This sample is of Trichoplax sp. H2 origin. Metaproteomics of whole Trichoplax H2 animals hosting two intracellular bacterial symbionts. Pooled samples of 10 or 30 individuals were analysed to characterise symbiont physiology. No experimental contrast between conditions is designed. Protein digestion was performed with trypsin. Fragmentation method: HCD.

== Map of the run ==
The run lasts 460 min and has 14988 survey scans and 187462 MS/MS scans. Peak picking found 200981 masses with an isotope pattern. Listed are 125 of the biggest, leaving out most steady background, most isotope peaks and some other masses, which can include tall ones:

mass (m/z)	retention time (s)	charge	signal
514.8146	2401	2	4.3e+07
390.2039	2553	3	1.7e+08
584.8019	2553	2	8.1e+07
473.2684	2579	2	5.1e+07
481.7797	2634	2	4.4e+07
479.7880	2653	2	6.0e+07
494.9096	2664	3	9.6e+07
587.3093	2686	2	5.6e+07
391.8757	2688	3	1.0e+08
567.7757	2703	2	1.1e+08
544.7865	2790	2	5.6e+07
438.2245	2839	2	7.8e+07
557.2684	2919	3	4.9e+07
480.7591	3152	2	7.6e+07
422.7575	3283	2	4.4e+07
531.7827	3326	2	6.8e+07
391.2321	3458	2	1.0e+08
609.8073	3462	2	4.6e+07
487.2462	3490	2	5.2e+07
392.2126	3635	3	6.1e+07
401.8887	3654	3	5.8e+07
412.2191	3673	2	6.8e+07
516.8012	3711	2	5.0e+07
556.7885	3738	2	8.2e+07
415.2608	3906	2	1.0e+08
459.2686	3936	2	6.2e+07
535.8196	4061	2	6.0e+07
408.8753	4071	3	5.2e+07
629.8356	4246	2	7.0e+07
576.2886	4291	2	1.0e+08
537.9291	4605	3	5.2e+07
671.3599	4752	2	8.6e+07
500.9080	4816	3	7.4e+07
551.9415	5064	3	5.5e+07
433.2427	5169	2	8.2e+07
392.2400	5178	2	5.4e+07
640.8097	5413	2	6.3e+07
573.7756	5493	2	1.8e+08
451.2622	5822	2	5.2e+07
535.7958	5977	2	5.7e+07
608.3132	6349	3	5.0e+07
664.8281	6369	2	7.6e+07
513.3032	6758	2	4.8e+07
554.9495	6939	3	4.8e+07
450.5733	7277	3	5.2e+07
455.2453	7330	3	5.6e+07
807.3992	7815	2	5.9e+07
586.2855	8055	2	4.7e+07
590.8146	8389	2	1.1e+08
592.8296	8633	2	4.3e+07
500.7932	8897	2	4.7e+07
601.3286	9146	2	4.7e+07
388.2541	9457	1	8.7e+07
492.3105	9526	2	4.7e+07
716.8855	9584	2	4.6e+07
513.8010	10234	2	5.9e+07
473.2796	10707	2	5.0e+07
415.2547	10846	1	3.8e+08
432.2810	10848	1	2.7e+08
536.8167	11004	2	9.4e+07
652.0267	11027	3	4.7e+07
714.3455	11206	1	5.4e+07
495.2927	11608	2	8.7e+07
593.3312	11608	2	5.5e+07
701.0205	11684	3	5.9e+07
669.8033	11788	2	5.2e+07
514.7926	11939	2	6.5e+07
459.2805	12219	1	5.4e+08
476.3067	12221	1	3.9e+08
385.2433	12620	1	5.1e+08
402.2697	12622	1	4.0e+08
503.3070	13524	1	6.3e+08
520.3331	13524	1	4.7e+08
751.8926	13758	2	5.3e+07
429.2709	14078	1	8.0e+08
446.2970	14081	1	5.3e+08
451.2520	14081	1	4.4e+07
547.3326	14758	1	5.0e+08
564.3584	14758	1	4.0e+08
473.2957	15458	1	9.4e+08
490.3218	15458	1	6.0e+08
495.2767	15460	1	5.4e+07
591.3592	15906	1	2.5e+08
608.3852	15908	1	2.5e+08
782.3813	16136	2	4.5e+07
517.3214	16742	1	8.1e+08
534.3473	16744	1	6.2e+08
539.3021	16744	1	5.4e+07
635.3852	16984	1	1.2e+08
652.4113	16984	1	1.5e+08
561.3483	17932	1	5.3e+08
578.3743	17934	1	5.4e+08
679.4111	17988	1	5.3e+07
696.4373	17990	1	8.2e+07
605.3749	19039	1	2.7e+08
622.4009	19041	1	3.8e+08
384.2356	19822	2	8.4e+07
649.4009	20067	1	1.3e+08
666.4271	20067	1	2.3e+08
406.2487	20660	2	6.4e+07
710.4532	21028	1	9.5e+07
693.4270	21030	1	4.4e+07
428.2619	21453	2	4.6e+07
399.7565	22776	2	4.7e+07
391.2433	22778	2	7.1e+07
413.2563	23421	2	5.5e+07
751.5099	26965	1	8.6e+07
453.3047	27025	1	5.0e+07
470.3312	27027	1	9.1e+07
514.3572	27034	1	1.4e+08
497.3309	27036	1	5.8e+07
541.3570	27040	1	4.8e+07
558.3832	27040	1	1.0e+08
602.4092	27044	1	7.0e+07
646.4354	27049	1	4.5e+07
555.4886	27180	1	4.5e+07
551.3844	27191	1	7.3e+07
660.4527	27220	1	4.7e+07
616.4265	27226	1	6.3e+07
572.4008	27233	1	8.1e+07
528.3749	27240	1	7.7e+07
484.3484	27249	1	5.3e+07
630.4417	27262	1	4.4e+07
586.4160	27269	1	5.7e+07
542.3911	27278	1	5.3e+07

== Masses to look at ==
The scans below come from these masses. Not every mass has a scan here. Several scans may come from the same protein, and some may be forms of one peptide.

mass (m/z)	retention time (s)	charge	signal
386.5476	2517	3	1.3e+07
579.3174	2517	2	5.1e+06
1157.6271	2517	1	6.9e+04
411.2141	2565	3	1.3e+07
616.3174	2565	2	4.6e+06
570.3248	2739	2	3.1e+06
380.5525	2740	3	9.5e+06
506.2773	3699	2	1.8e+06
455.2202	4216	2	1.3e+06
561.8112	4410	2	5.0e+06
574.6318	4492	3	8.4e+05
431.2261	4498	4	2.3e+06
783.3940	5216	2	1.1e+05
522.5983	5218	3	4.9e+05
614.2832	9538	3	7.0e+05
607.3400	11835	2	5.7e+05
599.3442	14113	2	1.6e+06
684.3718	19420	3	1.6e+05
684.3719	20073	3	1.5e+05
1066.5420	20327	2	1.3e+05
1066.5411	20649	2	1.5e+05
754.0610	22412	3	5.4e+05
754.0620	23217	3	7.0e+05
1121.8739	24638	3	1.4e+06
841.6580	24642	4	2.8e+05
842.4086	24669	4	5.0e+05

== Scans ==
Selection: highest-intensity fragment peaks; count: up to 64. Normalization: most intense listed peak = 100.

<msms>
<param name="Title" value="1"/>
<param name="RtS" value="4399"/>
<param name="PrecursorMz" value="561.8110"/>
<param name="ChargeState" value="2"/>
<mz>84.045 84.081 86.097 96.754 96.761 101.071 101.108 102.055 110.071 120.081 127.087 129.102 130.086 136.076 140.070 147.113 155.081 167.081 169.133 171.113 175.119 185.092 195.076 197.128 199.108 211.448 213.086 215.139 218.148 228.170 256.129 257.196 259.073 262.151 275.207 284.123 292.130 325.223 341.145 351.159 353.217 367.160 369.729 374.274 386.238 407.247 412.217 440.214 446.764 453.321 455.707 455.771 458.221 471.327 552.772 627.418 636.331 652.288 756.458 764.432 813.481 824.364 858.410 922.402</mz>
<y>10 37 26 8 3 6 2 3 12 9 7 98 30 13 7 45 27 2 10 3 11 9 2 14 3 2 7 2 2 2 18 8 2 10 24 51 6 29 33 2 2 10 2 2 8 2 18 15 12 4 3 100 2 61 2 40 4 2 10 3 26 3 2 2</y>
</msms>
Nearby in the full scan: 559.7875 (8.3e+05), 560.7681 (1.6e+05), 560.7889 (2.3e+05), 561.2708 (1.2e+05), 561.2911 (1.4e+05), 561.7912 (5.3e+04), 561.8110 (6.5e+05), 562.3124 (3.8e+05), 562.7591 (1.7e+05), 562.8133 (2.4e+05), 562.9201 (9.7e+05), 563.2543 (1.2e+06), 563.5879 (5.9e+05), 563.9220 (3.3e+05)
ID: (-17.03)-QTPGEGVPVKK
Match probability: 99%
Interpreted peaks: a1 at 84.045; imm K-NH3 at 84.081; imm Q at 101.071; imm K at 101.108; imm E at 102.055; internal-PG-CO at 127.087; y1-H2O at 129.102; y1-NH3 at 130.086; y1 at 147.113; internal-PG at 155.081; internal-VP-CO at 169.133; internal-TP-CO at 171.113; a2 at 185.092; b2-H2O at 195.076; internal-VP at 197.128; internal-TP at 199.108; b2 at 213.086; internal-VK at 228.170; internal-TPG at 256.129; y2-H2O at 257.196; y2 at 275.207; internal-PGE at 284.123; b3-H2O at 292.130; internal-PVK at 325.223; internal-PGEG at 341.145; internal-GVPV at 353.217; b4 at 367.160; y7-H2O(2+) at 369.729; y3 at 374.274; y8(2+) at 407.247; internal-PGEGV at 440.214; y9-H2O(2+) at 446.764; y4-H2O at 453.321; y9(2+) at 455.771; y4 at 471.327; y6 at 627.418; b7 at 652.288; y7 at 756.458; y8 at 813.481

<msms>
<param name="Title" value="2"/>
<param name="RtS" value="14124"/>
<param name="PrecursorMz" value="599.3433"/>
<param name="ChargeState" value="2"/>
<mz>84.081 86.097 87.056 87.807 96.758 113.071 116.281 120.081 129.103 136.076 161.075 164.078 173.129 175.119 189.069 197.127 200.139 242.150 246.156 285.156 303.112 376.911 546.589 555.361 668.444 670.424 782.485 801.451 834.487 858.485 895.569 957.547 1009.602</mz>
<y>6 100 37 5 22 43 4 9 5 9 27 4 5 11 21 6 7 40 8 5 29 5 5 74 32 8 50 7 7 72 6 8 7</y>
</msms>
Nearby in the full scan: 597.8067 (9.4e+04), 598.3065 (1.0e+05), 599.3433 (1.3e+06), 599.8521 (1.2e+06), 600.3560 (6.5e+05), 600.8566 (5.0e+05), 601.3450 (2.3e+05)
ID: GMNLNLPVIAR
Match probability: 99%
Interpreted peaks: imm L/I at 86.097; imm N at 87.056; a2 at 161.075; y1 at 175.119; b2 at 189.069; internal-PV at 197.127; y2 at 246.156; b3 at 303.112; y5 at 555.361; y6 at 668.444; y7 at 782.485; y8 at 895.569

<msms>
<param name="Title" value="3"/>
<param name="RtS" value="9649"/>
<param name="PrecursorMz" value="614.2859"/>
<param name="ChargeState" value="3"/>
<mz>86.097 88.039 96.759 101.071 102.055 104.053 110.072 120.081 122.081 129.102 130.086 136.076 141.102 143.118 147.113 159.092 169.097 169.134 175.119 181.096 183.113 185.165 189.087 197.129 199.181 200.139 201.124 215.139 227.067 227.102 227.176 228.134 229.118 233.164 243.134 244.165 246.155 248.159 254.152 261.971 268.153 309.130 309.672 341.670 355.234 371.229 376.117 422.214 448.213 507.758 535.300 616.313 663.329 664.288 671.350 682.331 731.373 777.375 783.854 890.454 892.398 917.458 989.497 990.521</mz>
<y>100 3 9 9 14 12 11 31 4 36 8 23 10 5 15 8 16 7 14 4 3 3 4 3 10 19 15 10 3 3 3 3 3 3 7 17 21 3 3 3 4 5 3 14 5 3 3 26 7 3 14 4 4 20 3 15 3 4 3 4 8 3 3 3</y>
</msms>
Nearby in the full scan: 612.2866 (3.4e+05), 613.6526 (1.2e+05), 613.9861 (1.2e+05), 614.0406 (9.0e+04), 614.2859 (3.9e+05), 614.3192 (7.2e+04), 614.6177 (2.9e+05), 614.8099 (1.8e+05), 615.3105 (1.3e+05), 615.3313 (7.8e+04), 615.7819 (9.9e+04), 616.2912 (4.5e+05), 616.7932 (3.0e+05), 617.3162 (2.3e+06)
ID: QKDVFAMEDLSESDAR
Match probability: 99%
Interpreted peaks: imm L/I at 86.097; imm D at 88.039; a1 at 101.071; imm E at 102.055; imm M at 104.053; b2-H2O(2+) at 120.081; y1 at 175.119; y3(2+) at 181.096; y2 at 246.155; b5(2+) at 309.672; internal-MED at 376.117; y4 at 448.213; y6 at 664.288; b6-H2O at 671.350; y7 at 777.375; y14-H2O(2+) at 783.854; y8 at 892.398
Probably mixed in: HGNLLM(+15.99)PAVNINDSVTK, charge 3, m/z 613.65; its peaks: y1 at 147.113; y2 at 248.159; b3 at 309.130; b4 at 422.214; b5 at 535.300; y6 at 663.329; b6 at 682.331; y8 at 890.454

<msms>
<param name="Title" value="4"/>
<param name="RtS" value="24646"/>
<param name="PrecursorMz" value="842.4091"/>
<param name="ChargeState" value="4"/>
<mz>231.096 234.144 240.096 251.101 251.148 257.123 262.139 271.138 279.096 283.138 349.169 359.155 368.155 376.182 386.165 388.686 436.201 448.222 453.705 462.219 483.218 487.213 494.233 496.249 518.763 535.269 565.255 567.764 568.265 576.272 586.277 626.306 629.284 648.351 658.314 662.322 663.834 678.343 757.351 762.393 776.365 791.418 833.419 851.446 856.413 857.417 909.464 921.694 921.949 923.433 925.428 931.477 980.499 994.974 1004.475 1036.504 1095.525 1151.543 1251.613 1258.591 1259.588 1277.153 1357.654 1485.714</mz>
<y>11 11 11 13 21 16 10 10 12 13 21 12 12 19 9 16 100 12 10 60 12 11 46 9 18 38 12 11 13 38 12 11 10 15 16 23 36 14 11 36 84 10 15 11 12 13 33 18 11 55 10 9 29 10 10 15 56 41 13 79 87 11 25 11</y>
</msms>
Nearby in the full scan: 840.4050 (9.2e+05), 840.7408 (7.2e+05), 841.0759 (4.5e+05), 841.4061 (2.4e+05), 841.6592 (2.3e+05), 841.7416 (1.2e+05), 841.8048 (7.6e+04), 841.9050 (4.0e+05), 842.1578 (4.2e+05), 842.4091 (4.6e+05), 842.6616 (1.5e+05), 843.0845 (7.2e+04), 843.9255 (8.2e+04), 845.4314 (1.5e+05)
ID: LHGGEPANFLDVGGGVTEQQVYDAFNLVSSDK with an M+3 precursor
Match probability: 90%
Other candidates: LHGGEPANFLDVGGGVTEQ(+0.98)QVYDAFNLVSSDK with an M+2 precursor (prob. 5%)
A deamidated peptide is hard to tell from a heavier isotope of the unmodified one.
Interpreted peaks (top candidate): internal-TE at 231.096; internal-YD-CO at 251.101; b2 at 251.148; internal-QQ at 257.123; y2 at 262.139; internal-VGGG at 271.138; internal-YD at 279.096; internal-PAN at 283.138; y3 at 349.169; internal-TEQ at 359.155; internal-EQQ-H2O at 368.155; internal-FLD at 376.182; internal-EQQ at 386.165; b8(2+) at 388.686; y4 at 436.201; b9-NH3(2+) at 453.705; b9(2+) at 462.219; internal-TEQQ at 487.213; b5 at 494.233; b10(2+) at 518.763; y5 at 535.269; b11-NH3(2+) at 567.764; b11-NH3(2+) 13C at 568.265; b11(2+) at 576.272; y6 at 648.351; internal-PANFLD at 658.314; b7 at 662.322; y7 at 762.393; b8 at 776.365; y8 at 909.464; b9 at 923.433; y9 at 980.499; b20-H2O(2+) at 994.974; b10 at 1036.504; y10 at 1095.525; b11 at 1151.543; y11 at 1258.591; y11 13C at 1259.588; y12 at 1357.654; y13 at 1485.714

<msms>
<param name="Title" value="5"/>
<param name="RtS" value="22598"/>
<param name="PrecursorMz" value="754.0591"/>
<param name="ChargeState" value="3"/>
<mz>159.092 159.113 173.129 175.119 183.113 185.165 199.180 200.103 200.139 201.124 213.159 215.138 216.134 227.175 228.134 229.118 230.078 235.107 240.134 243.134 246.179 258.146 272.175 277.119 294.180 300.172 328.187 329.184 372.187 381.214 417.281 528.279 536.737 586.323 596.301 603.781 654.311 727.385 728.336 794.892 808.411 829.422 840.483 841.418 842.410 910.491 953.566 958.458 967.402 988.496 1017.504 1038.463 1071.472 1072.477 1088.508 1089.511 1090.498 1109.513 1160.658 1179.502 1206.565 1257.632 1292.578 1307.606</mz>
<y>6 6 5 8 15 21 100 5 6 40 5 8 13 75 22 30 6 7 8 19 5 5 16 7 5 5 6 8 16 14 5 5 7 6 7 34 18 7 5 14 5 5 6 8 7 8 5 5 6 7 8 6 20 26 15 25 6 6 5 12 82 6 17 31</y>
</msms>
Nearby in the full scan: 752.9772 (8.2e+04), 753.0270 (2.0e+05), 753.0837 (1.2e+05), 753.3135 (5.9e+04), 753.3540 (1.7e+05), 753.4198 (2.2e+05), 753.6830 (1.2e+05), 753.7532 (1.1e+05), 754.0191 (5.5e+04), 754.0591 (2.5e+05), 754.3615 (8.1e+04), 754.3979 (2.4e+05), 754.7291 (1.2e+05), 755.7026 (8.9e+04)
ID: ILLESGLNITPADDFEDAAKK
Match probability: 90%
Interpreted peaks: a2 at 199.180; internal-AK at 200.139; internal-IT at 215.138; b2 at 227.175; internal-LN at 228.134; internal-LE at 243.134; y5-NH3(2+) at 258.146; internal-FE at 277.119; internal-NIT at 329.184; internal-SGLN at 372.187; y4 at 417.281; y11(2+) at 603.781; y12(2+) at 654.311; y7 at 808.411; b8 at 840.483; b9 at 953.566; y19(2+) at 1017.504; y9 at 1038.463; y10 at 1109.513; y11 at 1206.565; y12 at 1307.606

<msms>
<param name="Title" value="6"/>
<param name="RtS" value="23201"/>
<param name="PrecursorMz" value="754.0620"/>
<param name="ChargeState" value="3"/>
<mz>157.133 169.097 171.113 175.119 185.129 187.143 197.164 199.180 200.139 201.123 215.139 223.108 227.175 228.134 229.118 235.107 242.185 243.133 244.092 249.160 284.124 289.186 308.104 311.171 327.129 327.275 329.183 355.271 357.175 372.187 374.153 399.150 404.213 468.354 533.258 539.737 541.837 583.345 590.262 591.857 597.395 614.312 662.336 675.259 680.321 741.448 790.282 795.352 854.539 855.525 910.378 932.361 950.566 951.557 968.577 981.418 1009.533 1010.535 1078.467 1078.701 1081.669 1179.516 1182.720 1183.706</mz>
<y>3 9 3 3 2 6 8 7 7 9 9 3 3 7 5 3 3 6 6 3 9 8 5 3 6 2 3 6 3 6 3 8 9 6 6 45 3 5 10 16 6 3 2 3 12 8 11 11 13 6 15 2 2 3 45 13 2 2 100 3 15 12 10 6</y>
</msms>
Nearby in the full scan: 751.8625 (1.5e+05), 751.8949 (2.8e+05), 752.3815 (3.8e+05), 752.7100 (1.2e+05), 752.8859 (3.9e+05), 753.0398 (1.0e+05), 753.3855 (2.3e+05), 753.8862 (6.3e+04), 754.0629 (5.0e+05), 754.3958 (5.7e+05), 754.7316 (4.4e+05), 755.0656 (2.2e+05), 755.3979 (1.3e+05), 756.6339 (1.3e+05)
ID: KILLESGLNITPADDFEDAAK
Match probability: 99%
Interpreted peaks: internal-PA at 169.097; internal-GL at 171.113; internal-IT-CO at 187.143; internal-IL-CO at 199.180; y2-H2O at 200.139; y2-NH3 at 201.123; internal-IT at 215.139; internal-IL at 227.175; internal-LN at 228.134; b2 at 242.185; internal-LE at 243.133; internal-PAD at 284.124; y3 at 289.186; internal-NIT-H2O at 311.171; a3 at 327.275; internal-NIT at 329.183; b3 at 355.271; internal-SGLN at 372.187; internal-PADD at 399.150; y4 at 404.213; b4 at 468.354; y5 at 533.258; y10(2+) at 539.737; b11-NH3(2+) at 583.345; y11(2+) at 590.262; b11(2+) at 591.857; b5 at 597.395; internal-PADDFE at 675.259; y6 at 680.321; b7 at 741.448; y7 at 795.352; b8 at 854.539; y8 at 910.378; b9-H2O at 950.566; b9-NH3 at 951.557; b9 at 968.577; y9 at 981.418; y10 at 1078.467; b10 at 1081.669; y11 at 1179.516; b11 at 1182.720

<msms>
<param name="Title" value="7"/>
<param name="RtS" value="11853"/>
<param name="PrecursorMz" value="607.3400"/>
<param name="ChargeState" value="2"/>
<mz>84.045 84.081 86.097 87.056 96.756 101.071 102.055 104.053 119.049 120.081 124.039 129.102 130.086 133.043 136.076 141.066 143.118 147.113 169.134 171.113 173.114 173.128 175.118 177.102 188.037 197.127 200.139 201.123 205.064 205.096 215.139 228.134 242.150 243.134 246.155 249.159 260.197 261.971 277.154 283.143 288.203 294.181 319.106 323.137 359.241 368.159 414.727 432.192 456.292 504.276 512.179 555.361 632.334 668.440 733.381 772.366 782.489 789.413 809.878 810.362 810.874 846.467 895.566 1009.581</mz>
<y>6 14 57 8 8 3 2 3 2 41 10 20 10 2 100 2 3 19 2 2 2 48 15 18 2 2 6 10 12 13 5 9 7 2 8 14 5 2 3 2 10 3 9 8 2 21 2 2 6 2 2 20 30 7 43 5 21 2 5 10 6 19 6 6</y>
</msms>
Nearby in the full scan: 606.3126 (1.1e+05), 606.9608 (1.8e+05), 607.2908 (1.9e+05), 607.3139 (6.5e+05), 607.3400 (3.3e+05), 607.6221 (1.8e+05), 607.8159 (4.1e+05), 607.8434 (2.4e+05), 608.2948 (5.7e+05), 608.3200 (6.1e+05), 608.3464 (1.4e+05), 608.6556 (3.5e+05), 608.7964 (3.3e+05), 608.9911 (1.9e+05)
Relative to scan 2, this peptide measures about 15.99 Da heavier. The peaks in common include that scan's y1, y2, y5, y6, y7 and y8. Moved by the same mass: scan 2's b2 to 205.064, b3 to 319.106.
ID: GM(+15.99)NLNLPVIAR
Match probability: 99%
Interpreted peaks: imm L/I at 86.097; imm N at 87.056; imm M at 104.053; b2-CH4SO at 141.066; y1 at 175.118; b2 at 205.064; y2 at 246.155; b3 at 319.106; y3 at 359.241; b4 at 432.192; y5 at 555.361; y6 at 668.440; y7 at 782.489; y8 at 895.566
Probably mixed in: GFYLTGASELR, charge 2, m/z 607.31; its peaks: b2 at 205.096; y2 at 288.203; b3 at 368.159; y4 at 504.276; y6 at 632.334; y7 at 733.381; y8 at 846.467

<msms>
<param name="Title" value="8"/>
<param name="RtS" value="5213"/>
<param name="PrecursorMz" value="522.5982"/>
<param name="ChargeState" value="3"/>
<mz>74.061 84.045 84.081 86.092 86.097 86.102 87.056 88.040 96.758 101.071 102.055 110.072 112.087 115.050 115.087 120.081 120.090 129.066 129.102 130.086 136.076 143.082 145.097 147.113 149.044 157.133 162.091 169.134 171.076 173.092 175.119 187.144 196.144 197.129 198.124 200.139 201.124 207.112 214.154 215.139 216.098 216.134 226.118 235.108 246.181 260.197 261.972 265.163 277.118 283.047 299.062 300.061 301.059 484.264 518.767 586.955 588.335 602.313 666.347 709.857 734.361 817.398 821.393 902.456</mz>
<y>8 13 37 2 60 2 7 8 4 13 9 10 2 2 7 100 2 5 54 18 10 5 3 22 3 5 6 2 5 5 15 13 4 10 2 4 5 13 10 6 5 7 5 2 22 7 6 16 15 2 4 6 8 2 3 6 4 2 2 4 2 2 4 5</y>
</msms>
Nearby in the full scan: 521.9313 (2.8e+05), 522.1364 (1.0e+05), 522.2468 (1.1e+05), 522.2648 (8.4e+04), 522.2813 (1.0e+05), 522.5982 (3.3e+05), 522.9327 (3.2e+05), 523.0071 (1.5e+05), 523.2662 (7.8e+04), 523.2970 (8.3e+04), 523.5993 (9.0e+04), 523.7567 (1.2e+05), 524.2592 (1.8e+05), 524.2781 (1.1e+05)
ID: FSDSKVNEAAEQIK
Match probability: 90%
Interpreted peaks: y1(2+) at 74.061; imm E-H2O at 84.045; imm K-NH3 at 84.081; imm L/I at 86.097; imm N at 87.056; imm D at 88.040; imm Q at 101.071; imm E at 102.055; imm F at 120.081; y1-H2O at 129.102; y1-NH3 at 130.086; y1 at 147.113; a2 at 207.112; b2 at 235.108; y2 at 260.197; y5 at 588.335; y12(2+) at 666.347; y13(2+) at 709.857; y8 at 902.456

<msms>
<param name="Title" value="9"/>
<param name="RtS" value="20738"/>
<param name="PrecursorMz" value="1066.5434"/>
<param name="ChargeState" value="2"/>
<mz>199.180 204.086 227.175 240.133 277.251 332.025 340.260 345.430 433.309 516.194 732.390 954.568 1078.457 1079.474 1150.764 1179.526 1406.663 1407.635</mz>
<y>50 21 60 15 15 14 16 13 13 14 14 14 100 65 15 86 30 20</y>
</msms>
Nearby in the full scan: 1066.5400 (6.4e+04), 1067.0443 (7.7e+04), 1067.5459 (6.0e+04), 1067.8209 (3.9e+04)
Relative to scan 6, the neutral mass is about 128.09 Da lighter. Shared peaks include that scan's y10 and y11. Shifted by that mass: that scan's b3 to 227.175 (b2 here), b4 to 340.260 (b3 here).
ID: ILLESGLNITPADDFEDAAK
Match probability: 90%
Interpreted peaks: a2 at 199.180; b2 at 227.175; b3 at 340.260; y10 at 1078.457; y11 at 1179.526; y13 at 1406.663

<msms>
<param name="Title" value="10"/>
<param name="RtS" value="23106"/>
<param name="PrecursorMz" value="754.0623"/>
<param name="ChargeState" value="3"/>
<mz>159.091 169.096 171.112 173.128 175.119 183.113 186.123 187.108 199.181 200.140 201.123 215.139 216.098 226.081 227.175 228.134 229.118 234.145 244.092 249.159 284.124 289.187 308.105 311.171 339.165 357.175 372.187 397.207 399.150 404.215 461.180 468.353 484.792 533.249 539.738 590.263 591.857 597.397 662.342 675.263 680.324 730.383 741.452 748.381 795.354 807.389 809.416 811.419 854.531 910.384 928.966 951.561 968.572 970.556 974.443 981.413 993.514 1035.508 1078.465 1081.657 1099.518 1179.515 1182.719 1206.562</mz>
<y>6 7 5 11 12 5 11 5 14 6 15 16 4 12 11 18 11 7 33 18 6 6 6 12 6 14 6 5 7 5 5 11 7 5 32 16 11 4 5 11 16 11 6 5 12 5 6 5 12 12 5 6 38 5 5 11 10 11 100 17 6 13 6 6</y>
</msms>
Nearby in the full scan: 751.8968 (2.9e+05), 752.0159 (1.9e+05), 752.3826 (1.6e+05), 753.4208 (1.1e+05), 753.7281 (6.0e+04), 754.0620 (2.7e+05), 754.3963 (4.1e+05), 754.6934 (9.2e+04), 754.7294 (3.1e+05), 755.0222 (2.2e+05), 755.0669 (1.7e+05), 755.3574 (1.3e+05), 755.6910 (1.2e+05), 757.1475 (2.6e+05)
The same precursor as scan 6, but 2 min earlier. Recurring here: scan 6's y6, y7, y8, y9, y10, y10(2+), y11 and y11(2+).
ID: KILLESGLNITPADDFEDAAK
Match probability: 99%
Interpreted peaks: internal-PA at 169.096; internal-GL at 171.112; internal-IL-CO at 199.181; y2-H2O at 200.140; y2-NH3 at 201.123; internal-IT at 215.139; internal-IL at 227.175; internal-LN at 228.134; internal-PAD at 284.124; y3 at 289.187; internal-SGLN at 372.187; internal-PADD at 399.150; y4 at 404.215; b4 at 468.353; b9(2+) at 484.792; y5 at 533.249; y10(2+) at 539.738; y11(2+) at 590.263; b11(2+) at 591.857; b5 at 597.397; internal-PADDFE at 675.263; y6 at 680.324; b7 at 741.452; precursor-NH3(3+) at 748.381; y7 at 795.354; b8 at 854.531; y8 at 910.384; b9-NH3 at 951.561; b9 at 968.572; y9 at 981.413; y10 at 1078.465; b10 at 1081.657; y11 at 1179.515; b11 at 1182.719

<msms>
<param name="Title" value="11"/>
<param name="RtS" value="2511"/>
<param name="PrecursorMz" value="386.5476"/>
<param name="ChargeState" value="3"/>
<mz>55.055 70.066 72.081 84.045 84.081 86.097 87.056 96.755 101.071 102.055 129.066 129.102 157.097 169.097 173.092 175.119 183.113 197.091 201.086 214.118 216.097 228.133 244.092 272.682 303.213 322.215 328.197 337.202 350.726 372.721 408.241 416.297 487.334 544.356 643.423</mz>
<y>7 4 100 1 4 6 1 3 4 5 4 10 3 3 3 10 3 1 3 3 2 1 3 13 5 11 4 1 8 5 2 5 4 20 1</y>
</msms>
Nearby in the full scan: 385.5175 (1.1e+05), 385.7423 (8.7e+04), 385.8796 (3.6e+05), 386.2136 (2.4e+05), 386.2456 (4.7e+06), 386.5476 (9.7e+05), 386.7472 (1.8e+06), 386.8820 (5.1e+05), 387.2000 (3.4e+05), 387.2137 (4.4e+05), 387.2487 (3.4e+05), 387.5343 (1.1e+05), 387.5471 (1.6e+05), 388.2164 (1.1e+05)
ID: VNEAAEQIKR
Match probability: 99%
Interpreted peaks: imm V at 72.081; imm E-H2O at 84.045; imm K-NH3 at 84.081; imm L/I at 86.097; imm N at 87.056; imm Q at 101.071; imm E at 102.055; internal-EA-CO at 173.092; y1 at 175.119; b2-NH3 at 197.091; internal-EA at 201.086; b2 at 214.118; internal-NE-CO at 216.097; internal-NE at 244.092; y4(2+) at 272.682; y2 at 303.213; y5-H2O(2+) at 328.197; y5(2+) at 337.202; y6(2+) at 372.721; y7(2+) at 408.241; y3 at 416.297; y4 at 544.356

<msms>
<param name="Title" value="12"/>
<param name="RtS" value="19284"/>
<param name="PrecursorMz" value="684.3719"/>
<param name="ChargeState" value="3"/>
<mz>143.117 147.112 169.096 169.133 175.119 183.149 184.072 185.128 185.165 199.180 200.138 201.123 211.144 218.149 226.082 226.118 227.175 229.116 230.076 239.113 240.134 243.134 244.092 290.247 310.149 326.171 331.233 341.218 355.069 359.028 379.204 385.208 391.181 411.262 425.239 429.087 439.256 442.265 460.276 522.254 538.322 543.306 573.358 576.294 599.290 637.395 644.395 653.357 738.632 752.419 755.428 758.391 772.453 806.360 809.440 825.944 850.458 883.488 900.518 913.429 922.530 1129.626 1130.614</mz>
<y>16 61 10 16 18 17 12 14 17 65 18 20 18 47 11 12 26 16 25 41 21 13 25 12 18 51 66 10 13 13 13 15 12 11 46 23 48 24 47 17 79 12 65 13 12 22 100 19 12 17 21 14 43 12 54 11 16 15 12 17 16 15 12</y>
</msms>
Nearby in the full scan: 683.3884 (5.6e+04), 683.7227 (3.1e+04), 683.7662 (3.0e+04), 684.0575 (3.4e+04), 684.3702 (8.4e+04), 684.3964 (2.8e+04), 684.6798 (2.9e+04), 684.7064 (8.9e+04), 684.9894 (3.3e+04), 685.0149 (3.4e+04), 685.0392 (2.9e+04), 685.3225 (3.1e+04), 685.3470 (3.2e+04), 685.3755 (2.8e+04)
ID: VPIDIVDGINDQQALELAK
Match probability: 98%
Interpreted peaks: y1 at 147.112; a2 at 169.133; internal-PI-CO at 183.149; internal-AL at 185.128; y2-H2O at 200.138; y2-NH3 at 201.123; internal-PI at 211.144; y2 at 218.149; internal-ID at 229.116; internal-ND at 230.076; internal-LE at 243.134; internal-DQ at 244.092; internal-PID at 326.171; y3 at 331.233; internal-IVDG at 385.208; b4 at 425.239; internal-PIDI at 439.256; y4-H2O at 442.265; y4 at 460.276; b5 at 538.322; y5 at 573.358; b6 at 637.395; y6 at 644.395; b7 at 752.419; y7-NH3 at 755.428; y7 at 772.453; b8 at 809.440; y8-NH3 at 883.488; y8 at 900.518; b9 at 922.530

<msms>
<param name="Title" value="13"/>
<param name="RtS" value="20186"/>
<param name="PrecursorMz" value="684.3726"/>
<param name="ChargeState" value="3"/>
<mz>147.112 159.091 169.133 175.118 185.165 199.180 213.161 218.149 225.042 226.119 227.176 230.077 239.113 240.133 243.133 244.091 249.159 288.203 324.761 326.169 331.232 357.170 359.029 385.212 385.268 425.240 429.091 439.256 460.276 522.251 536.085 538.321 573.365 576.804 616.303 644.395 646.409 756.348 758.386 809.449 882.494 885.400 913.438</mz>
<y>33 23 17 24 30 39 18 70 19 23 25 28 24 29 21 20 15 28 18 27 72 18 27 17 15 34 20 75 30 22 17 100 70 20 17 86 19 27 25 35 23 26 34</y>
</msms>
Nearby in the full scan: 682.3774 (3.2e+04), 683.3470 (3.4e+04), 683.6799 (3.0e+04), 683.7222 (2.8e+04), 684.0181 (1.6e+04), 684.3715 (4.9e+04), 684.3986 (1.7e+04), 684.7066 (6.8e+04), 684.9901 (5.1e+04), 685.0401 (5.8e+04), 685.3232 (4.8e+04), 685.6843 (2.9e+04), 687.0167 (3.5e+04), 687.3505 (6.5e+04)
Same precursor as scan 12, but 15 min later. The peaks in common include that scan's b4, b5, y1, y2, y3, y4, y5 and y6.
ID: VPIDIVDGINDQQALELAK
Match probability: 99%
Interpreted peaks: y1 at 147.112; a2 at 169.133; y2 at 218.149; internal-ND at 230.077; internal-LE at 243.133; internal-DQ at 244.091; internal-PID at 326.169; y3 at 331.232; b4 at 425.240; internal-PIDI at 439.256; y4 at 460.276; b5 at 538.321; y5 at 573.365; y6 at 644.395; y8-H2O at 882.494

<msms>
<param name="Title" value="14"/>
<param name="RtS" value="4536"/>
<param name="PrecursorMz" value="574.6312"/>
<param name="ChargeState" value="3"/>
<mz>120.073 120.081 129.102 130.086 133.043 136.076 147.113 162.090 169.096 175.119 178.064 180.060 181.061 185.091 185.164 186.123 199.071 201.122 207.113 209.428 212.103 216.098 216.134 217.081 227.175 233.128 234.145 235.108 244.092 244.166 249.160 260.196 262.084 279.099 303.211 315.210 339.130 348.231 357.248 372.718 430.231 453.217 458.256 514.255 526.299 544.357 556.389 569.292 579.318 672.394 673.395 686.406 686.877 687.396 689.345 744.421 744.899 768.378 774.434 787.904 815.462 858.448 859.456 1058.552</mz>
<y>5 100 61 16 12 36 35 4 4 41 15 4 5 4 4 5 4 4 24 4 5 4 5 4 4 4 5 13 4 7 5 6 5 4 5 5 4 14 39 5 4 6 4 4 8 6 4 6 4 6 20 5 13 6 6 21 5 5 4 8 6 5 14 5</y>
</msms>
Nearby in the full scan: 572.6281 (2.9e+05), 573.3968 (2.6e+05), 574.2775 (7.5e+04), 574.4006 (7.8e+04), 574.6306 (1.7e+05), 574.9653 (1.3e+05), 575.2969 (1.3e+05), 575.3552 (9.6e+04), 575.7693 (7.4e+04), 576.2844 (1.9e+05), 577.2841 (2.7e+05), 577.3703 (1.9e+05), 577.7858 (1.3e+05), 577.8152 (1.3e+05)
Against scan 8, this peptide measures about 156.10 Da heavier. Recurring here: scan 8's b2. Shifted by that mass, divided by the ion's charge: that scan's y1 to 303.211 (y2 here), y5 to 744.421 (y6 here), y8 to 1058.552 (y9 here), y13(2+) to 787.904 (y14(2+) here).
ID: FSDSKVNEAAEQIKR
Match probability: 99%
Interpreted peaks: imm F at 120.081; y1 at 175.119; a2 at 207.113; b2 at 235.108; y2 at 303.211; y6(2+) at 372.718; y12(3+) at 458.256; y4 at 544.357; y10(2+) at 579.318; y5 at 673.395; y12(2+) at 686.877; y6 at 744.421; y14(2+) at 787.904; y7 at 815.462; y9 at 1058.552

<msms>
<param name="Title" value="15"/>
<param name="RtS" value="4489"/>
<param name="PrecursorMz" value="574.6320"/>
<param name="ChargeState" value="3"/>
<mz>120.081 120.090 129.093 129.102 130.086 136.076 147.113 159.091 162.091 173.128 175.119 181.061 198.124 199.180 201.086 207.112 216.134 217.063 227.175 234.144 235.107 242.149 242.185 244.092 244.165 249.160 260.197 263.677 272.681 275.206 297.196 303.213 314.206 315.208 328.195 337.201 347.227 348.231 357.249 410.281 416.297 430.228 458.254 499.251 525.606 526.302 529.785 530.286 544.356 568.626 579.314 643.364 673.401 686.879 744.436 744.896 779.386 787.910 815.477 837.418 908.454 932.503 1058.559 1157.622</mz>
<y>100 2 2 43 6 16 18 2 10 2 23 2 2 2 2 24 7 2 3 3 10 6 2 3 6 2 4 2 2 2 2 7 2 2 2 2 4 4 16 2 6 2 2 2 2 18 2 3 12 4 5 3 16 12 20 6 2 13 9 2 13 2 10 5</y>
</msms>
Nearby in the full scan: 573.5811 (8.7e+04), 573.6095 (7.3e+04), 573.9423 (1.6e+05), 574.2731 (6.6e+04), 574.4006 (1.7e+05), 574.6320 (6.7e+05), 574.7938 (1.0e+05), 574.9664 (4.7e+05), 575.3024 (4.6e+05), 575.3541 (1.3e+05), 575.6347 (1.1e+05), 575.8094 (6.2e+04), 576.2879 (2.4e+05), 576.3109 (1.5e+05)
Same precursor as scan 14. Recurring here: scan 14's y5, y6, y7, y9, y10(2+), y12(2+), y12(3+) and y14(2+).
ID: FSDSKVNEAAEQIKR
Match probability: 99%
Interpreted peaks: imm F at 120.081; y1 at 175.119; internal-SK-H2O at 198.124; internal-EA at 201.086; a2 at 207.112; internal-SK at 216.134; b2 at 235.107; internal-QI at 242.149; internal-IK at 242.185; internal-NE at 244.092; y4(2+) at 272.681; y2 at 303.213; y5-H2O(2+) at 328.195; y5(2+) at 337.201; y3 at 416.297; internal-DSKV at 430.228; y12(3+) at 458.254; y14(3+) at 525.606; y9(2+) at 529.785; y9(2+) 13C at 530.286; y4 at 544.356; precursor-H2O(3+) at 568.626; y10(2+) at 579.314; y11(2+) at 643.364; y5 at 673.401; y12(2+) at 686.879; y6 at 744.436; y14(2+) at 787.910; y7 at 815.477; y9 at 1058.559; y10 at 1157.622

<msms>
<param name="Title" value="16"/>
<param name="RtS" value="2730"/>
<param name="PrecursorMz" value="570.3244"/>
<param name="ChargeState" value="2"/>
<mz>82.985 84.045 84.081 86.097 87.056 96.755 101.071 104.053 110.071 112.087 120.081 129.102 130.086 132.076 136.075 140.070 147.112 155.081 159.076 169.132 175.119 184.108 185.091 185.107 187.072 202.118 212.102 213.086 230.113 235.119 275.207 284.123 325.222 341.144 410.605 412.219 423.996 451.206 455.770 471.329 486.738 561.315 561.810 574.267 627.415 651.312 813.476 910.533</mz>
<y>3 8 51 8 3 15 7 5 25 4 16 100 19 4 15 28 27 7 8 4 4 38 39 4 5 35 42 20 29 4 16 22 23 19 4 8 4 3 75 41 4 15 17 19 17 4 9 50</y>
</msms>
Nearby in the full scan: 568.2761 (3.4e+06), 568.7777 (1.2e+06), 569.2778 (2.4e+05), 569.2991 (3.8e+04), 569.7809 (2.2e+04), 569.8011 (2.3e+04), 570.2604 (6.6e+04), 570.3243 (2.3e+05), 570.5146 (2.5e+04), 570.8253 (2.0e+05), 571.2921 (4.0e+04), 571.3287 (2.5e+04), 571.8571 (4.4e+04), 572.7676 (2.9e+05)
Compared with scan 1, the neutral mass is about 17.03 Da heavier. The peaks in common include that scan's y1, y2, y4, y6, y8 and y9(2+). Shifted by that mass: scan 1's b2 to 230.113.
ID: QTPGEGVPVKK
Match probability: 99%
Interpreted peaks: imm E-H2O at 84.045; imm K-NH3 at 84.081; a1 at 101.071; y1-H2O at 129.102; y1-NH3 at 130.086; y1 at 147.112; internal-PG at 155.081; internal-GE-CO at 159.076; internal-GE at 187.072; a2 at 202.118; b2-H2O at 212.102; b2-NH3 at 213.086; b2 at 230.113; y2 at 275.207; internal-PGE at 284.123; internal-PVK at 325.222; internal-PGEG at 341.144; y9(2+) at 455.770; y4 at 471.329; precursor-H2O(2+) at 561.315; precursor-NH3(2+) at 561.810; y6 at 627.415; b7-H2O at 651.312; y8 at 813.476; y9 at 910.533

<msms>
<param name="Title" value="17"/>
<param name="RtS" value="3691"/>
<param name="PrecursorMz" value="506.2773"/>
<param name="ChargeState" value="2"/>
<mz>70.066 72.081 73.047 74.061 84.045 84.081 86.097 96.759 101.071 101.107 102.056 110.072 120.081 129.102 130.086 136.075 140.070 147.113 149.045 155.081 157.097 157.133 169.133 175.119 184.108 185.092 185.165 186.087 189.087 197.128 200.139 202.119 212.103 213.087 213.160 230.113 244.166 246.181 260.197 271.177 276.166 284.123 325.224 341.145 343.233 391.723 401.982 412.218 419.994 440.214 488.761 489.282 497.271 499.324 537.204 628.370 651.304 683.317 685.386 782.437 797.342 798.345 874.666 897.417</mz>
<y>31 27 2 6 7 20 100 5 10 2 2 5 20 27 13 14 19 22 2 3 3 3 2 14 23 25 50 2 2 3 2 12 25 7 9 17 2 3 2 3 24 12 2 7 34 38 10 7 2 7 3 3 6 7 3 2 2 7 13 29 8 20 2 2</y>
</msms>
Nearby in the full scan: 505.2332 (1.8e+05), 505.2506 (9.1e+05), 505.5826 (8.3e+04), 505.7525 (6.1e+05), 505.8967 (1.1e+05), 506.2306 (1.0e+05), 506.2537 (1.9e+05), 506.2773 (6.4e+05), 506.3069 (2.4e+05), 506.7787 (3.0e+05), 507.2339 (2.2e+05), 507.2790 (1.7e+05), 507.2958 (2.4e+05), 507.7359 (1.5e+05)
Against scan 16, this peptide measures about 128.09 Da lighter. The peaks in common include scan 16's b2 and y1. Shifted by that mass, divided by the ion's charge: scan 16's y4 to 343.233 (y3 here), y6 to 499.324 (y5 here), y8 to 685.386 (y7 here), y9 to 782.437 (y8 here), y9(2+) to 391.723 (y8(2+) here).
ID: QTPGEGVPVK
Match probability: 99%
Interpreted peaks: imm P at 70.066; imm V at 72.081; imm T at 74.061; imm E-H2O at 84.045; imm K-NH3 at 84.081; a1 at 101.071; imm K at 101.107; imm E at 102.056; y1-H2O at 129.102; y1-NH3 at 130.086; y1 at 147.113; a2 at 202.119; b2-H2O at 212.103; b2-NH3 at 213.087; b2 at 230.113; y2 at 246.181; internal-PGE at 284.123; y3-H2O at 325.224; internal-PGEG at 341.145; y3 at 343.233; y8(2+) at 391.723; internal-PGEGV at 440.214; precursor-H2O(2+) at 497.271; y5 at 499.324; y6 at 628.370; b7-H2O at 651.304; y7 at 685.386; y8 at 782.437

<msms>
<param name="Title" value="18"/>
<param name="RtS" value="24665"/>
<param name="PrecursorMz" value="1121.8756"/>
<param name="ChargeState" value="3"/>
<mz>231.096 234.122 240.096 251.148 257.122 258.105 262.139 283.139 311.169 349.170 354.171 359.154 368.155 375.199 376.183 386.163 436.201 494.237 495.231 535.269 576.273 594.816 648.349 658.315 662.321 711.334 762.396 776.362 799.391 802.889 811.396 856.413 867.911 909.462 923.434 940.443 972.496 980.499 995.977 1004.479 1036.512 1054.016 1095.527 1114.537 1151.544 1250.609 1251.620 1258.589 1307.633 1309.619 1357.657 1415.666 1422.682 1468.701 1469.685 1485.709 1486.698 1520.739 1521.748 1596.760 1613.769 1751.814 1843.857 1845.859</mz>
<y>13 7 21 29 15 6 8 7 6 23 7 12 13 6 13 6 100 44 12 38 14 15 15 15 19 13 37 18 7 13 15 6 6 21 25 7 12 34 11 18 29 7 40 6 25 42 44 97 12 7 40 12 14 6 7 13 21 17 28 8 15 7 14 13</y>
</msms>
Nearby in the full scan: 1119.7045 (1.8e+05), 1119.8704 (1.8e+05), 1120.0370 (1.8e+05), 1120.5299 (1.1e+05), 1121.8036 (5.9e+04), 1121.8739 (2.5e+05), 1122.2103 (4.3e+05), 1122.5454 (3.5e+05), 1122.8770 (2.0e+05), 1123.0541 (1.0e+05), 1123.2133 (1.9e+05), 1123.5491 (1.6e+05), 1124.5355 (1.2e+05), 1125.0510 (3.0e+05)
ID: LHGGEPANFLDVGGGVTEQQVYDAFNLVSSDK
Match probability: 99%
Interpreted peaks: internal-TE at 231.096; internal-EQ-H2O at 240.096; b2 at 251.148; internal-QQ at 257.122; internal-EQ at 258.105; y2 at 262.139; internal-PAN at 283.139; y3 at 349.170; internal-TEQ at 359.154; internal-EQQ-H2O at 368.155; internal-NFL at 375.199; internal-FLD at 376.183; internal-EQQ at 386.163; y4 at 436.201; b5 at 494.237; y5 at 535.269; b11(2+) at 576.273; y6 at 648.349; internal-PANFLD at 658.315; b7 at 662.321; b15(2+) at 711.334; y7 at 762.396; b8 at 776.362; b17-NH3(2+) at 802.889; b17(2+) at 811.396; y8 at 909.462; b9 at 923.434; y9 at 980.499; b10 at 1036.512; y10 at 1095.527; b11 at 1151.544; b12 at 1250.609; b12 13C at 1251.620; y11 at 1258.589; b13 at 1307.633; y12 at 1357.657; y13-NH3 at 1468.701; y13 at 1485.709; b16 at 1520.739; b16 13C at 1521.748; y14-NH3 at 1596.760; y14 at 1613.769; y16 at 1843.857

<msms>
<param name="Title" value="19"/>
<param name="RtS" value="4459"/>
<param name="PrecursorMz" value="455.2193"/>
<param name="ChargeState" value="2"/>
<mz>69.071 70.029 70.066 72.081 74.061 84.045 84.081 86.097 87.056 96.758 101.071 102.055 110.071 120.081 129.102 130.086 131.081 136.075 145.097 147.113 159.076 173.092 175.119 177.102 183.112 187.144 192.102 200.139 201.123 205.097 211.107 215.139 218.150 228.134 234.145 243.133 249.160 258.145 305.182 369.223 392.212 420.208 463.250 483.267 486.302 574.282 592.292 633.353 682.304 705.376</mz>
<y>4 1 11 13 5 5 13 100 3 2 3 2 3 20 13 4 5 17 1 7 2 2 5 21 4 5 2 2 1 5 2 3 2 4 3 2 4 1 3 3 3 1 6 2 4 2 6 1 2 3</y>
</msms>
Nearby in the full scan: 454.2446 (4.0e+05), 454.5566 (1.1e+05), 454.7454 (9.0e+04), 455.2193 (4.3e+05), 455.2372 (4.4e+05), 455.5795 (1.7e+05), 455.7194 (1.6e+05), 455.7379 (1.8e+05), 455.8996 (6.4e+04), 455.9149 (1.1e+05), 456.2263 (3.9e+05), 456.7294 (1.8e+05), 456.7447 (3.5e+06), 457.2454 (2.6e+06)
ID: INFDDSAK
Match probability: 99%
Interpreted peaks: imm K-NH3 at 84.081; imm L/I at 86.097; imm N at 87.056; imm F at 120.081; y1-H2O at 129.102; y1-NH3 at 130.086; internal-SA-CO at 131.081; y1 at 147.113; internal-SA at 159.076; a2 at 200.139; y2-NH3 at 201.123; b2-NH3 at 211.107; y2 at 218.150; b2 at 228.134; y3 at 305.182; y4 at 420.208; y6 at 682.304

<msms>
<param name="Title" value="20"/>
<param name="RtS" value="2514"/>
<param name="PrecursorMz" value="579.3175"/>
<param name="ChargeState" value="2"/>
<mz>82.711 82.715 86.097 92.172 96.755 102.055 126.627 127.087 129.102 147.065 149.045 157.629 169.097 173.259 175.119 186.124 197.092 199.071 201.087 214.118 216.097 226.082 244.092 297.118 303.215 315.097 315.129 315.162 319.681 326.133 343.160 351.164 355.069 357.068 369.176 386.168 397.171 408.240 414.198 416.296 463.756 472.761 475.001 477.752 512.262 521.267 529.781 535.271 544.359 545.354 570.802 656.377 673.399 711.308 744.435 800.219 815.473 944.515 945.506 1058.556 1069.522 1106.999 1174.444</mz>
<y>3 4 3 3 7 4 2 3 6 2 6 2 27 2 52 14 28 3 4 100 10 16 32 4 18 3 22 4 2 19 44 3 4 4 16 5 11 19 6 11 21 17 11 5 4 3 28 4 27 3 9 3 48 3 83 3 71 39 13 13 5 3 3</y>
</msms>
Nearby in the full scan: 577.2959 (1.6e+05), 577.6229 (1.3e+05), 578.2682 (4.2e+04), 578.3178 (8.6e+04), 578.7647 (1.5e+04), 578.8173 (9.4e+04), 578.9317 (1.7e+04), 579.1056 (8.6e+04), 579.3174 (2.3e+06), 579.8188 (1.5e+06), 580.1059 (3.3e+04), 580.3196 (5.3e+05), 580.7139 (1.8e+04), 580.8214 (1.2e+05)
Same neutral mass as scan 11, in a different charge state and at about the same time. Shared peaks include that scan's b2, y1, y2, y3, y4 and y7(2+).
ID: VNEAAEQIKR
Match probability: 99%
Interpreted peaks: imm L/I at 86.097; imm E at 102.055; y1 at 175.119; a2 at 186.124; b2-NH3 at 197.092; internal-EA at 201.087; b2 at 214.118; internal-NE-CO at 216.097; internal-NE-H2O at 226.082; internal-NE at 244.092; internal-NEA-H2O at 297.118; y2 at 303.215; internal-NEA at 315.129; a3 at 315.162; b3-NH3 at 326.133; b3 at 343.160; internal-NEAA at 386.168; b4-NH3 at 397.171; y7(2+) at 408.240; b4 at 414.198; y3 at 416.296; y8-H2O(2+) at 463.756; y8(2+) at 472.761; y9-NH3(2+) at 521.267; y9(2+) at 529.781; y4 at 544.359; precursor-NH3(2+) at 570.802; y5-NH3 at 656.377; y5 at 673.399; y6 at 744.435; y7 at 815.473; y8 at 944.515; y9 at 1058.556

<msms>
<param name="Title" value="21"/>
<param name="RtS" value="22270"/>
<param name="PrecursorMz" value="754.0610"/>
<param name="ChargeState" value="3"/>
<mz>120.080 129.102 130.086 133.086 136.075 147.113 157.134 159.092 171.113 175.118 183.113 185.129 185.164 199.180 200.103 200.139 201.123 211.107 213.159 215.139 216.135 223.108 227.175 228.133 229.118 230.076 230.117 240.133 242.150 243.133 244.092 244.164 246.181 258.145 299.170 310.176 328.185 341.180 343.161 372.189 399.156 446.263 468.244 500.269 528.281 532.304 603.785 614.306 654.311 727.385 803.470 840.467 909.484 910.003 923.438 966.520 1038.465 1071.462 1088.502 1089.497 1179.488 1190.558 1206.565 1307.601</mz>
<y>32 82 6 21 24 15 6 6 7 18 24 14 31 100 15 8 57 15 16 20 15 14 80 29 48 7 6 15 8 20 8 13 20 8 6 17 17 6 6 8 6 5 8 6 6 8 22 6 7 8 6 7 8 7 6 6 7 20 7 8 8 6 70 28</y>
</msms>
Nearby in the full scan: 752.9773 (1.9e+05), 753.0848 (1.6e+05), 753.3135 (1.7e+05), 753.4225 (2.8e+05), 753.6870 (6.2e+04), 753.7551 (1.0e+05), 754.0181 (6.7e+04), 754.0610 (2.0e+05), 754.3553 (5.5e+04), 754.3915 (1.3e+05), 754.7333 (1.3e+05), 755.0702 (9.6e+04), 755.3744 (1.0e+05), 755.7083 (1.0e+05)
Same precursor as scan 5, but 5 min earlier. Recurring here: that scan's b2, b8, y9, y11, y11(2+), y12 and y12(2+).
ID: ILLESGLNITPADDFEDAAKK
Match probability: 90%
Interpreted peaks: imm F at 120.080; y1-H2O at 129.102; y1-NH3 at 130.086; y1 at 147.113; a2 at 199.180; b2 at 227.175; y5-NH3(2+) at 258.145; y5 at 532.304; y11(2+) at 603.785; y12(2+) at 654.311; b8 at 840.467; y8 at 923.438; y9 at 1038.465; y11 at 1206.565; y12 at 1307.601

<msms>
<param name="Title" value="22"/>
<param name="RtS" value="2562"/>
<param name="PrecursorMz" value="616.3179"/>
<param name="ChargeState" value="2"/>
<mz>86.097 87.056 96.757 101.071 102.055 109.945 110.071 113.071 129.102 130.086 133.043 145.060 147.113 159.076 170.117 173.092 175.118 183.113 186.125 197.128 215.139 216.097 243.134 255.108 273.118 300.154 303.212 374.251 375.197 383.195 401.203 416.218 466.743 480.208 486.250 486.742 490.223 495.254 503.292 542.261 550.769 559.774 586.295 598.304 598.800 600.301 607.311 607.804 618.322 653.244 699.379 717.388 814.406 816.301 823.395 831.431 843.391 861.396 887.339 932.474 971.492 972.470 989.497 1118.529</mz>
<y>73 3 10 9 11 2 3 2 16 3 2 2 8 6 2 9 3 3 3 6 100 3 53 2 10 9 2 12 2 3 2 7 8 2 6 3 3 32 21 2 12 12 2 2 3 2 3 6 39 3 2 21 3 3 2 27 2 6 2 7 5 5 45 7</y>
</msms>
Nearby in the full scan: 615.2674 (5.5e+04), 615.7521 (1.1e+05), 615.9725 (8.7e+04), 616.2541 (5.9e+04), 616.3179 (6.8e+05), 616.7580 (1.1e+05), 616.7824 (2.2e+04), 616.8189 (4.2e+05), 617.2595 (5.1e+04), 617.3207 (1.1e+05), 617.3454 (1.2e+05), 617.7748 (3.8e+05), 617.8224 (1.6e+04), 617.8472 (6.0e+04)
ID: LEGTNVDEARK
Match probability: 99%
Interpreted peaks: imm L/I at 86.097; imm N at 87.056; imm E at 102.055; y1-H2O at 129.102; y1-NH3 at 130.086; y1 at 147.113; internal-GT at 159.076; a2 at 215.139; internal-TN at 216.097; b2 at 243.134; internal-GTN-H2O at 255.108; internal-GTN at 273.118; b3 at 300.154; y2 at 303.212; y3 at 374.251; b4-H2O at 383.195; b4 at 401.203; y7(2+) at 416.218; y8(2+) at 466.743; y9-H2O(2+) at 486.250; y9-NH3(2+) at 486.742; y9(2+) at 495.254; y4 at 503.292; y10-H2O(2+) at 550.769; y10(2+) at 559.774; y5-H2O at 600.301; precursor-H2O(2+) at 607.311; precursor-NH3(2+) at 607.804; y5 at 618.322; y6-H2O at 699.379; y6 at 717.388; y7-NH3 at 814.406; y7 at 831.431; y8 at 932.474; y9-H2O at 971.492; y9-NH3 at 972.470; y9 at 989.497; y10 at 1118.529

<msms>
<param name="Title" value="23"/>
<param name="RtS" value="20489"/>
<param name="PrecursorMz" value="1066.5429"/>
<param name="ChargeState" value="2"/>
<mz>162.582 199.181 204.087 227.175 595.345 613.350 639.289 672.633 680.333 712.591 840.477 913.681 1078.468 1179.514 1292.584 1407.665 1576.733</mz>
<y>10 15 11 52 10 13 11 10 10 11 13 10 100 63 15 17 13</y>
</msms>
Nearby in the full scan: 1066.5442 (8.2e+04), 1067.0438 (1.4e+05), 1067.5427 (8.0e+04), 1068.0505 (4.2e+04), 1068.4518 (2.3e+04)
The same precursor as scan 9, but 4 min earlier. Shared peaks include scan 9's b2, y10 and y11.
ID: ILLESGLNITPADDFEDAAK
Match probability: 90%
Interpreted peaks: a2 at 199.181; b2 at 227.175; b6-H2O at 595.345; b6 at 613.350; y6 at 680.333; b8 at 840.477; y10 at 1078.468; y11 at 1179.514; y12 at 1292.584; y15 at 1576.733

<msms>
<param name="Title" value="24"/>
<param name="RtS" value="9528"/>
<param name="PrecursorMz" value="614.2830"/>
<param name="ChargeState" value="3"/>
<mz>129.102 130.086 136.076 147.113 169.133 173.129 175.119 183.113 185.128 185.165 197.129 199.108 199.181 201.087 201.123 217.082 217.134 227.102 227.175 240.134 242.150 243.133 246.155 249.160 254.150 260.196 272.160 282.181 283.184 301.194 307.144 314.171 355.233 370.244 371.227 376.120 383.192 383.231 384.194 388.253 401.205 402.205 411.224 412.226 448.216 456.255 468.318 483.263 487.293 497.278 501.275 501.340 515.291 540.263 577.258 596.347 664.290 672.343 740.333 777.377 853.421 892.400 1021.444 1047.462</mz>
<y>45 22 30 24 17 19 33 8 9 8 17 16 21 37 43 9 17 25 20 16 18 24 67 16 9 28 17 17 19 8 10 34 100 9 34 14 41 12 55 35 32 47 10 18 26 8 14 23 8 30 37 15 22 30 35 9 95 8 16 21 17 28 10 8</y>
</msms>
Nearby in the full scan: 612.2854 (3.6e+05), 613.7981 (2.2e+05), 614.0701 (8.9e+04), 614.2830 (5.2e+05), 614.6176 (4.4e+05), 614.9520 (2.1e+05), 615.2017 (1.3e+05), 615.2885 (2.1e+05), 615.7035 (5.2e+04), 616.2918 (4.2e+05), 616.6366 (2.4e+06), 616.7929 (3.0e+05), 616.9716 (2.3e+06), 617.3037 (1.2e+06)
The same precursor as scan 3, but 2 min earlier. Shared peaks include scan 3's y1, y2, y4, y6, y7 and y8.
ID: QKDVFAMEDLSESDAR
Match probability: 99%
Interpreted peaks: y1 at 175.119; b2-NH3 at 240.134; y2 at 246.155; internal-MED at 376.120; y4 at 448.216; y5 at 577.258; y6 at 664.290; y7 at 777.377; y8 at 892.400; y9 at 1021.444

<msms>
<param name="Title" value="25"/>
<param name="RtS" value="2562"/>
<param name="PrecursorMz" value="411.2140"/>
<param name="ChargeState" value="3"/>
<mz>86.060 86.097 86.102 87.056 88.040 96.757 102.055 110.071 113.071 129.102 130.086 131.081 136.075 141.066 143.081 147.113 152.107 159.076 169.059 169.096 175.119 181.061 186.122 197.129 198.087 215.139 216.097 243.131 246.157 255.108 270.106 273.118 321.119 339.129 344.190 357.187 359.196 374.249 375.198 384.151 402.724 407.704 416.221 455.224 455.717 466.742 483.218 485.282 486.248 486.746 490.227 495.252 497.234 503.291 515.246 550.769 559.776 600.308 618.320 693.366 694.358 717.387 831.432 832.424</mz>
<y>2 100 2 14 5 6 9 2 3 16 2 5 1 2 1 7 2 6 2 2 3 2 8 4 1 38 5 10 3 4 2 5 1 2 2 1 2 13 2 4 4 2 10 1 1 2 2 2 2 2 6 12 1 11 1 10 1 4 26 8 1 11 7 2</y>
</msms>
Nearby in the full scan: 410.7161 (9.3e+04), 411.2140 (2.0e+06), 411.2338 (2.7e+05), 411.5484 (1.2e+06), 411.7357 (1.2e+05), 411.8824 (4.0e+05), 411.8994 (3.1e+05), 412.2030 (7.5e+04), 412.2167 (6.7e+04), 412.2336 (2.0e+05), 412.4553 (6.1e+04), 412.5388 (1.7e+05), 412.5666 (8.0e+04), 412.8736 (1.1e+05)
Same neutral mass as scan 22, at another charge and at about the same time. Recurring here: scan 22's y4, y5, y6, y7, y7(2+), y8(2+), y9(2+) and y10(2+).
ID: LEGTNVDEARK
Match probability: 99%
Interpreted peaks: imm L/I at 86.097; imm N at 87.056; imm D at 88.040; imm E at 102.055; y1-H2O at 129.102; y1-NH3 at 130.086; internal-GT-CO at 131.081; internal-GT-H2O at 141.066; y1 at 147.113; internal-GT at 159.076; internal-TN-H2O at 198.087; a2 at 215.139; internal-TN at 216.097; b2 at 243.131; internal-GTN-H2O at 255.108; internal-GTN at 273.118; internal-EAR at 357.187; y6(2+) at 359.196; y3 at 374.249; y7-NH3(2+) at 407.704; y7(2+) at 416.221; y8(2+) at 466.742; y4-H2O at 485.282; y9-H2O(2+) at 486.248; y9-NH3(2+) at 486.746; y9(2+) at 495.252; b5-H2O at 497.234; y4 at 503.291; b5 at 515.246; y10-H2O(2+) at 550.769; y10(2+) at 559.776; y5-H2O at 600.308; y5 at 618.320; y6 at 717.387; y7 at 831.432

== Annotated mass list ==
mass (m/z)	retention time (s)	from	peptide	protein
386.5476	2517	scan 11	VNEAAEQIKR	Succinate--CoA ligase [GDP-forming] subunit beta, mitochondrial (B3RUL6)
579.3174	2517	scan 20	VNEAAEQIKR	Succinate--CoA ligase [GDP-forming] subunit beta, mitochondrial (B3RUL6)
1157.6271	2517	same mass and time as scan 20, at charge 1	VNEAAEQIKR	Succinate--CoA ligase [GDP-forming] subunit beta, mitochondrial (B3RUL6)
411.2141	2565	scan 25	LEGTNVDEARK	Succinate--CoA ligase [GDP-forming] subunit beta, mitochondrial (B3RUL6)
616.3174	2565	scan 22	LEGTNVDEARK	Succinate--CoA ligase [GDP-forming] subunit beta, mitochondrial (B3RUL6)
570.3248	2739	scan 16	QTPGEGVPVKK	Succinate--CoA ligase [GDP-forming] subunit beta, mitochondrial (B3RUL6)
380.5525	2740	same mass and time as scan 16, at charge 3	QTPGEGVPVKK	Succinate--CoA ligase [GDP-forming] subunit beta, mitochondrial (B3RUL6)
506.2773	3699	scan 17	QTPGEGVPVK	Succinate--CoA ligase [GDP-forming] subunit beta, mitochondrial (B3RUL6)
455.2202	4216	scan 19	INFDDSAK	Succinate--CoA ligase [GDP-forming] subunit beta, mitochondrial (B3RUL6)
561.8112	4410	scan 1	(-17.03)-QTPGEGVPVKK	Succinate--CoA ligase [GDP-forming] subunit beta, mitochondrial (B3RUL6)
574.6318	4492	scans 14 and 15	FSDSKVNEAAEQIKR	Succinate--CoA ligase [GDP-forming] subunit beta, mitochondrial (B3RUL6)
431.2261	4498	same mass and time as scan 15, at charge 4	FSDSKVNEAAEQIKR	Succinate--CoA ligase [GDP-forming] subunit beta, mitochondrial (B3RUL6)
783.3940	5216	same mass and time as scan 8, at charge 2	FSDSKVNEAAEQIK	Succinate--CoA ligase [GDP-forming] subunit beta, mitochondrial (B3RUL6)
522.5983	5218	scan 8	FSDSKVNEAAEQIK	Succinate--CoA ligase [GDP-forming] subunit beta, mitochondrial (B3RUL6)
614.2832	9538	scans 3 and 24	QKDVFAMEDLSESDAR	Succinate--CoA ligase [GDP-forming] subunit beta, mitochondrial (B3RUL6)
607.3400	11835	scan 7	GM(+15.99)NLNLPVIAR	Succinate--CoA ligase [GDP-forming] subunit beta, mitochondrial (B3RUL6)
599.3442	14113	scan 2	GMNLNLPVIAR	Succinate--CoA ligase [GDP-forming] subunit beta, mitochondrial (B3RUL6)
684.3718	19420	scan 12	VPIDIVDGINDQQALELAK	Succinate--CoA ligase [GDP-forming] subunit beta, mitochondrial (B3RUL6)
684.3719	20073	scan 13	VPIDIVDGINDQQALELAK	Succinate--CoA ligase [GDP-forming] subunit beta, mitochondrial (B3RUL6)
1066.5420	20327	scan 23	ILLESGLNITPADDFEDAAK	Succinate--CoA ligase [GDP-forming] subunit beta, mitochondrial (B3RUL6)
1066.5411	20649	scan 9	ILLESGLNITPADDFEDAAK	Succinate--CoA ligase [GDP-forming] subunit beta, mitochondrial (B3RUL6)
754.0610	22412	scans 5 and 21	ILLESGLNITPADDFEDAAKK	Succinate--CoA ligase [GDP-forming] subunit beta, mitochondrial (B3RUL6)
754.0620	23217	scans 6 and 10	KILLESGLNITPADDFEDAAK	Succinate--CoA ligase [GDP-forming] subunit beta, mitochondrial (B3RUL6)
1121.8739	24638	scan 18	LHGGEPANFLDVGGGVTEQQVYDAFNLVSSDK	Succinate--CoA ligase [GDP-forming] subunit beta, mitochondrial (B3RUL6)
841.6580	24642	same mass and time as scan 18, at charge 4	LHGGEPANFLDVGGGVTEQQVYDAFNLVSSDK	Succinate--CoA ligase [GDP-forming] subunit beta, mitochondrial (B3RUL6)
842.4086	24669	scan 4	LHGGEPANFLDVGGGVTEQQVYDAFNLVSSDK with an M+3 precursor	Succinate--CoA ligase [GDP-forming] subunit beta, mitochondrial (B3RUL6)

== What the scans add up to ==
- Scans 1, 2, 3, 4, 5, 6, 7, 8, 9, 10, 11, 12, 13, 14, 15, 16, 17, 18, 19, 20, 21, 22, 23, 24 and 25: 14 peptides of Succinate--CoA ligase [GDP-forming] subunit beta, mitochondrial (TRIADDRAFT_55336, B3RUL6, Trichoplax adhaerens). These scans cover residues 125-135, 187-205, 209-223, 256-263, 266-281, 318-349 and 378-420 of its 426 residues.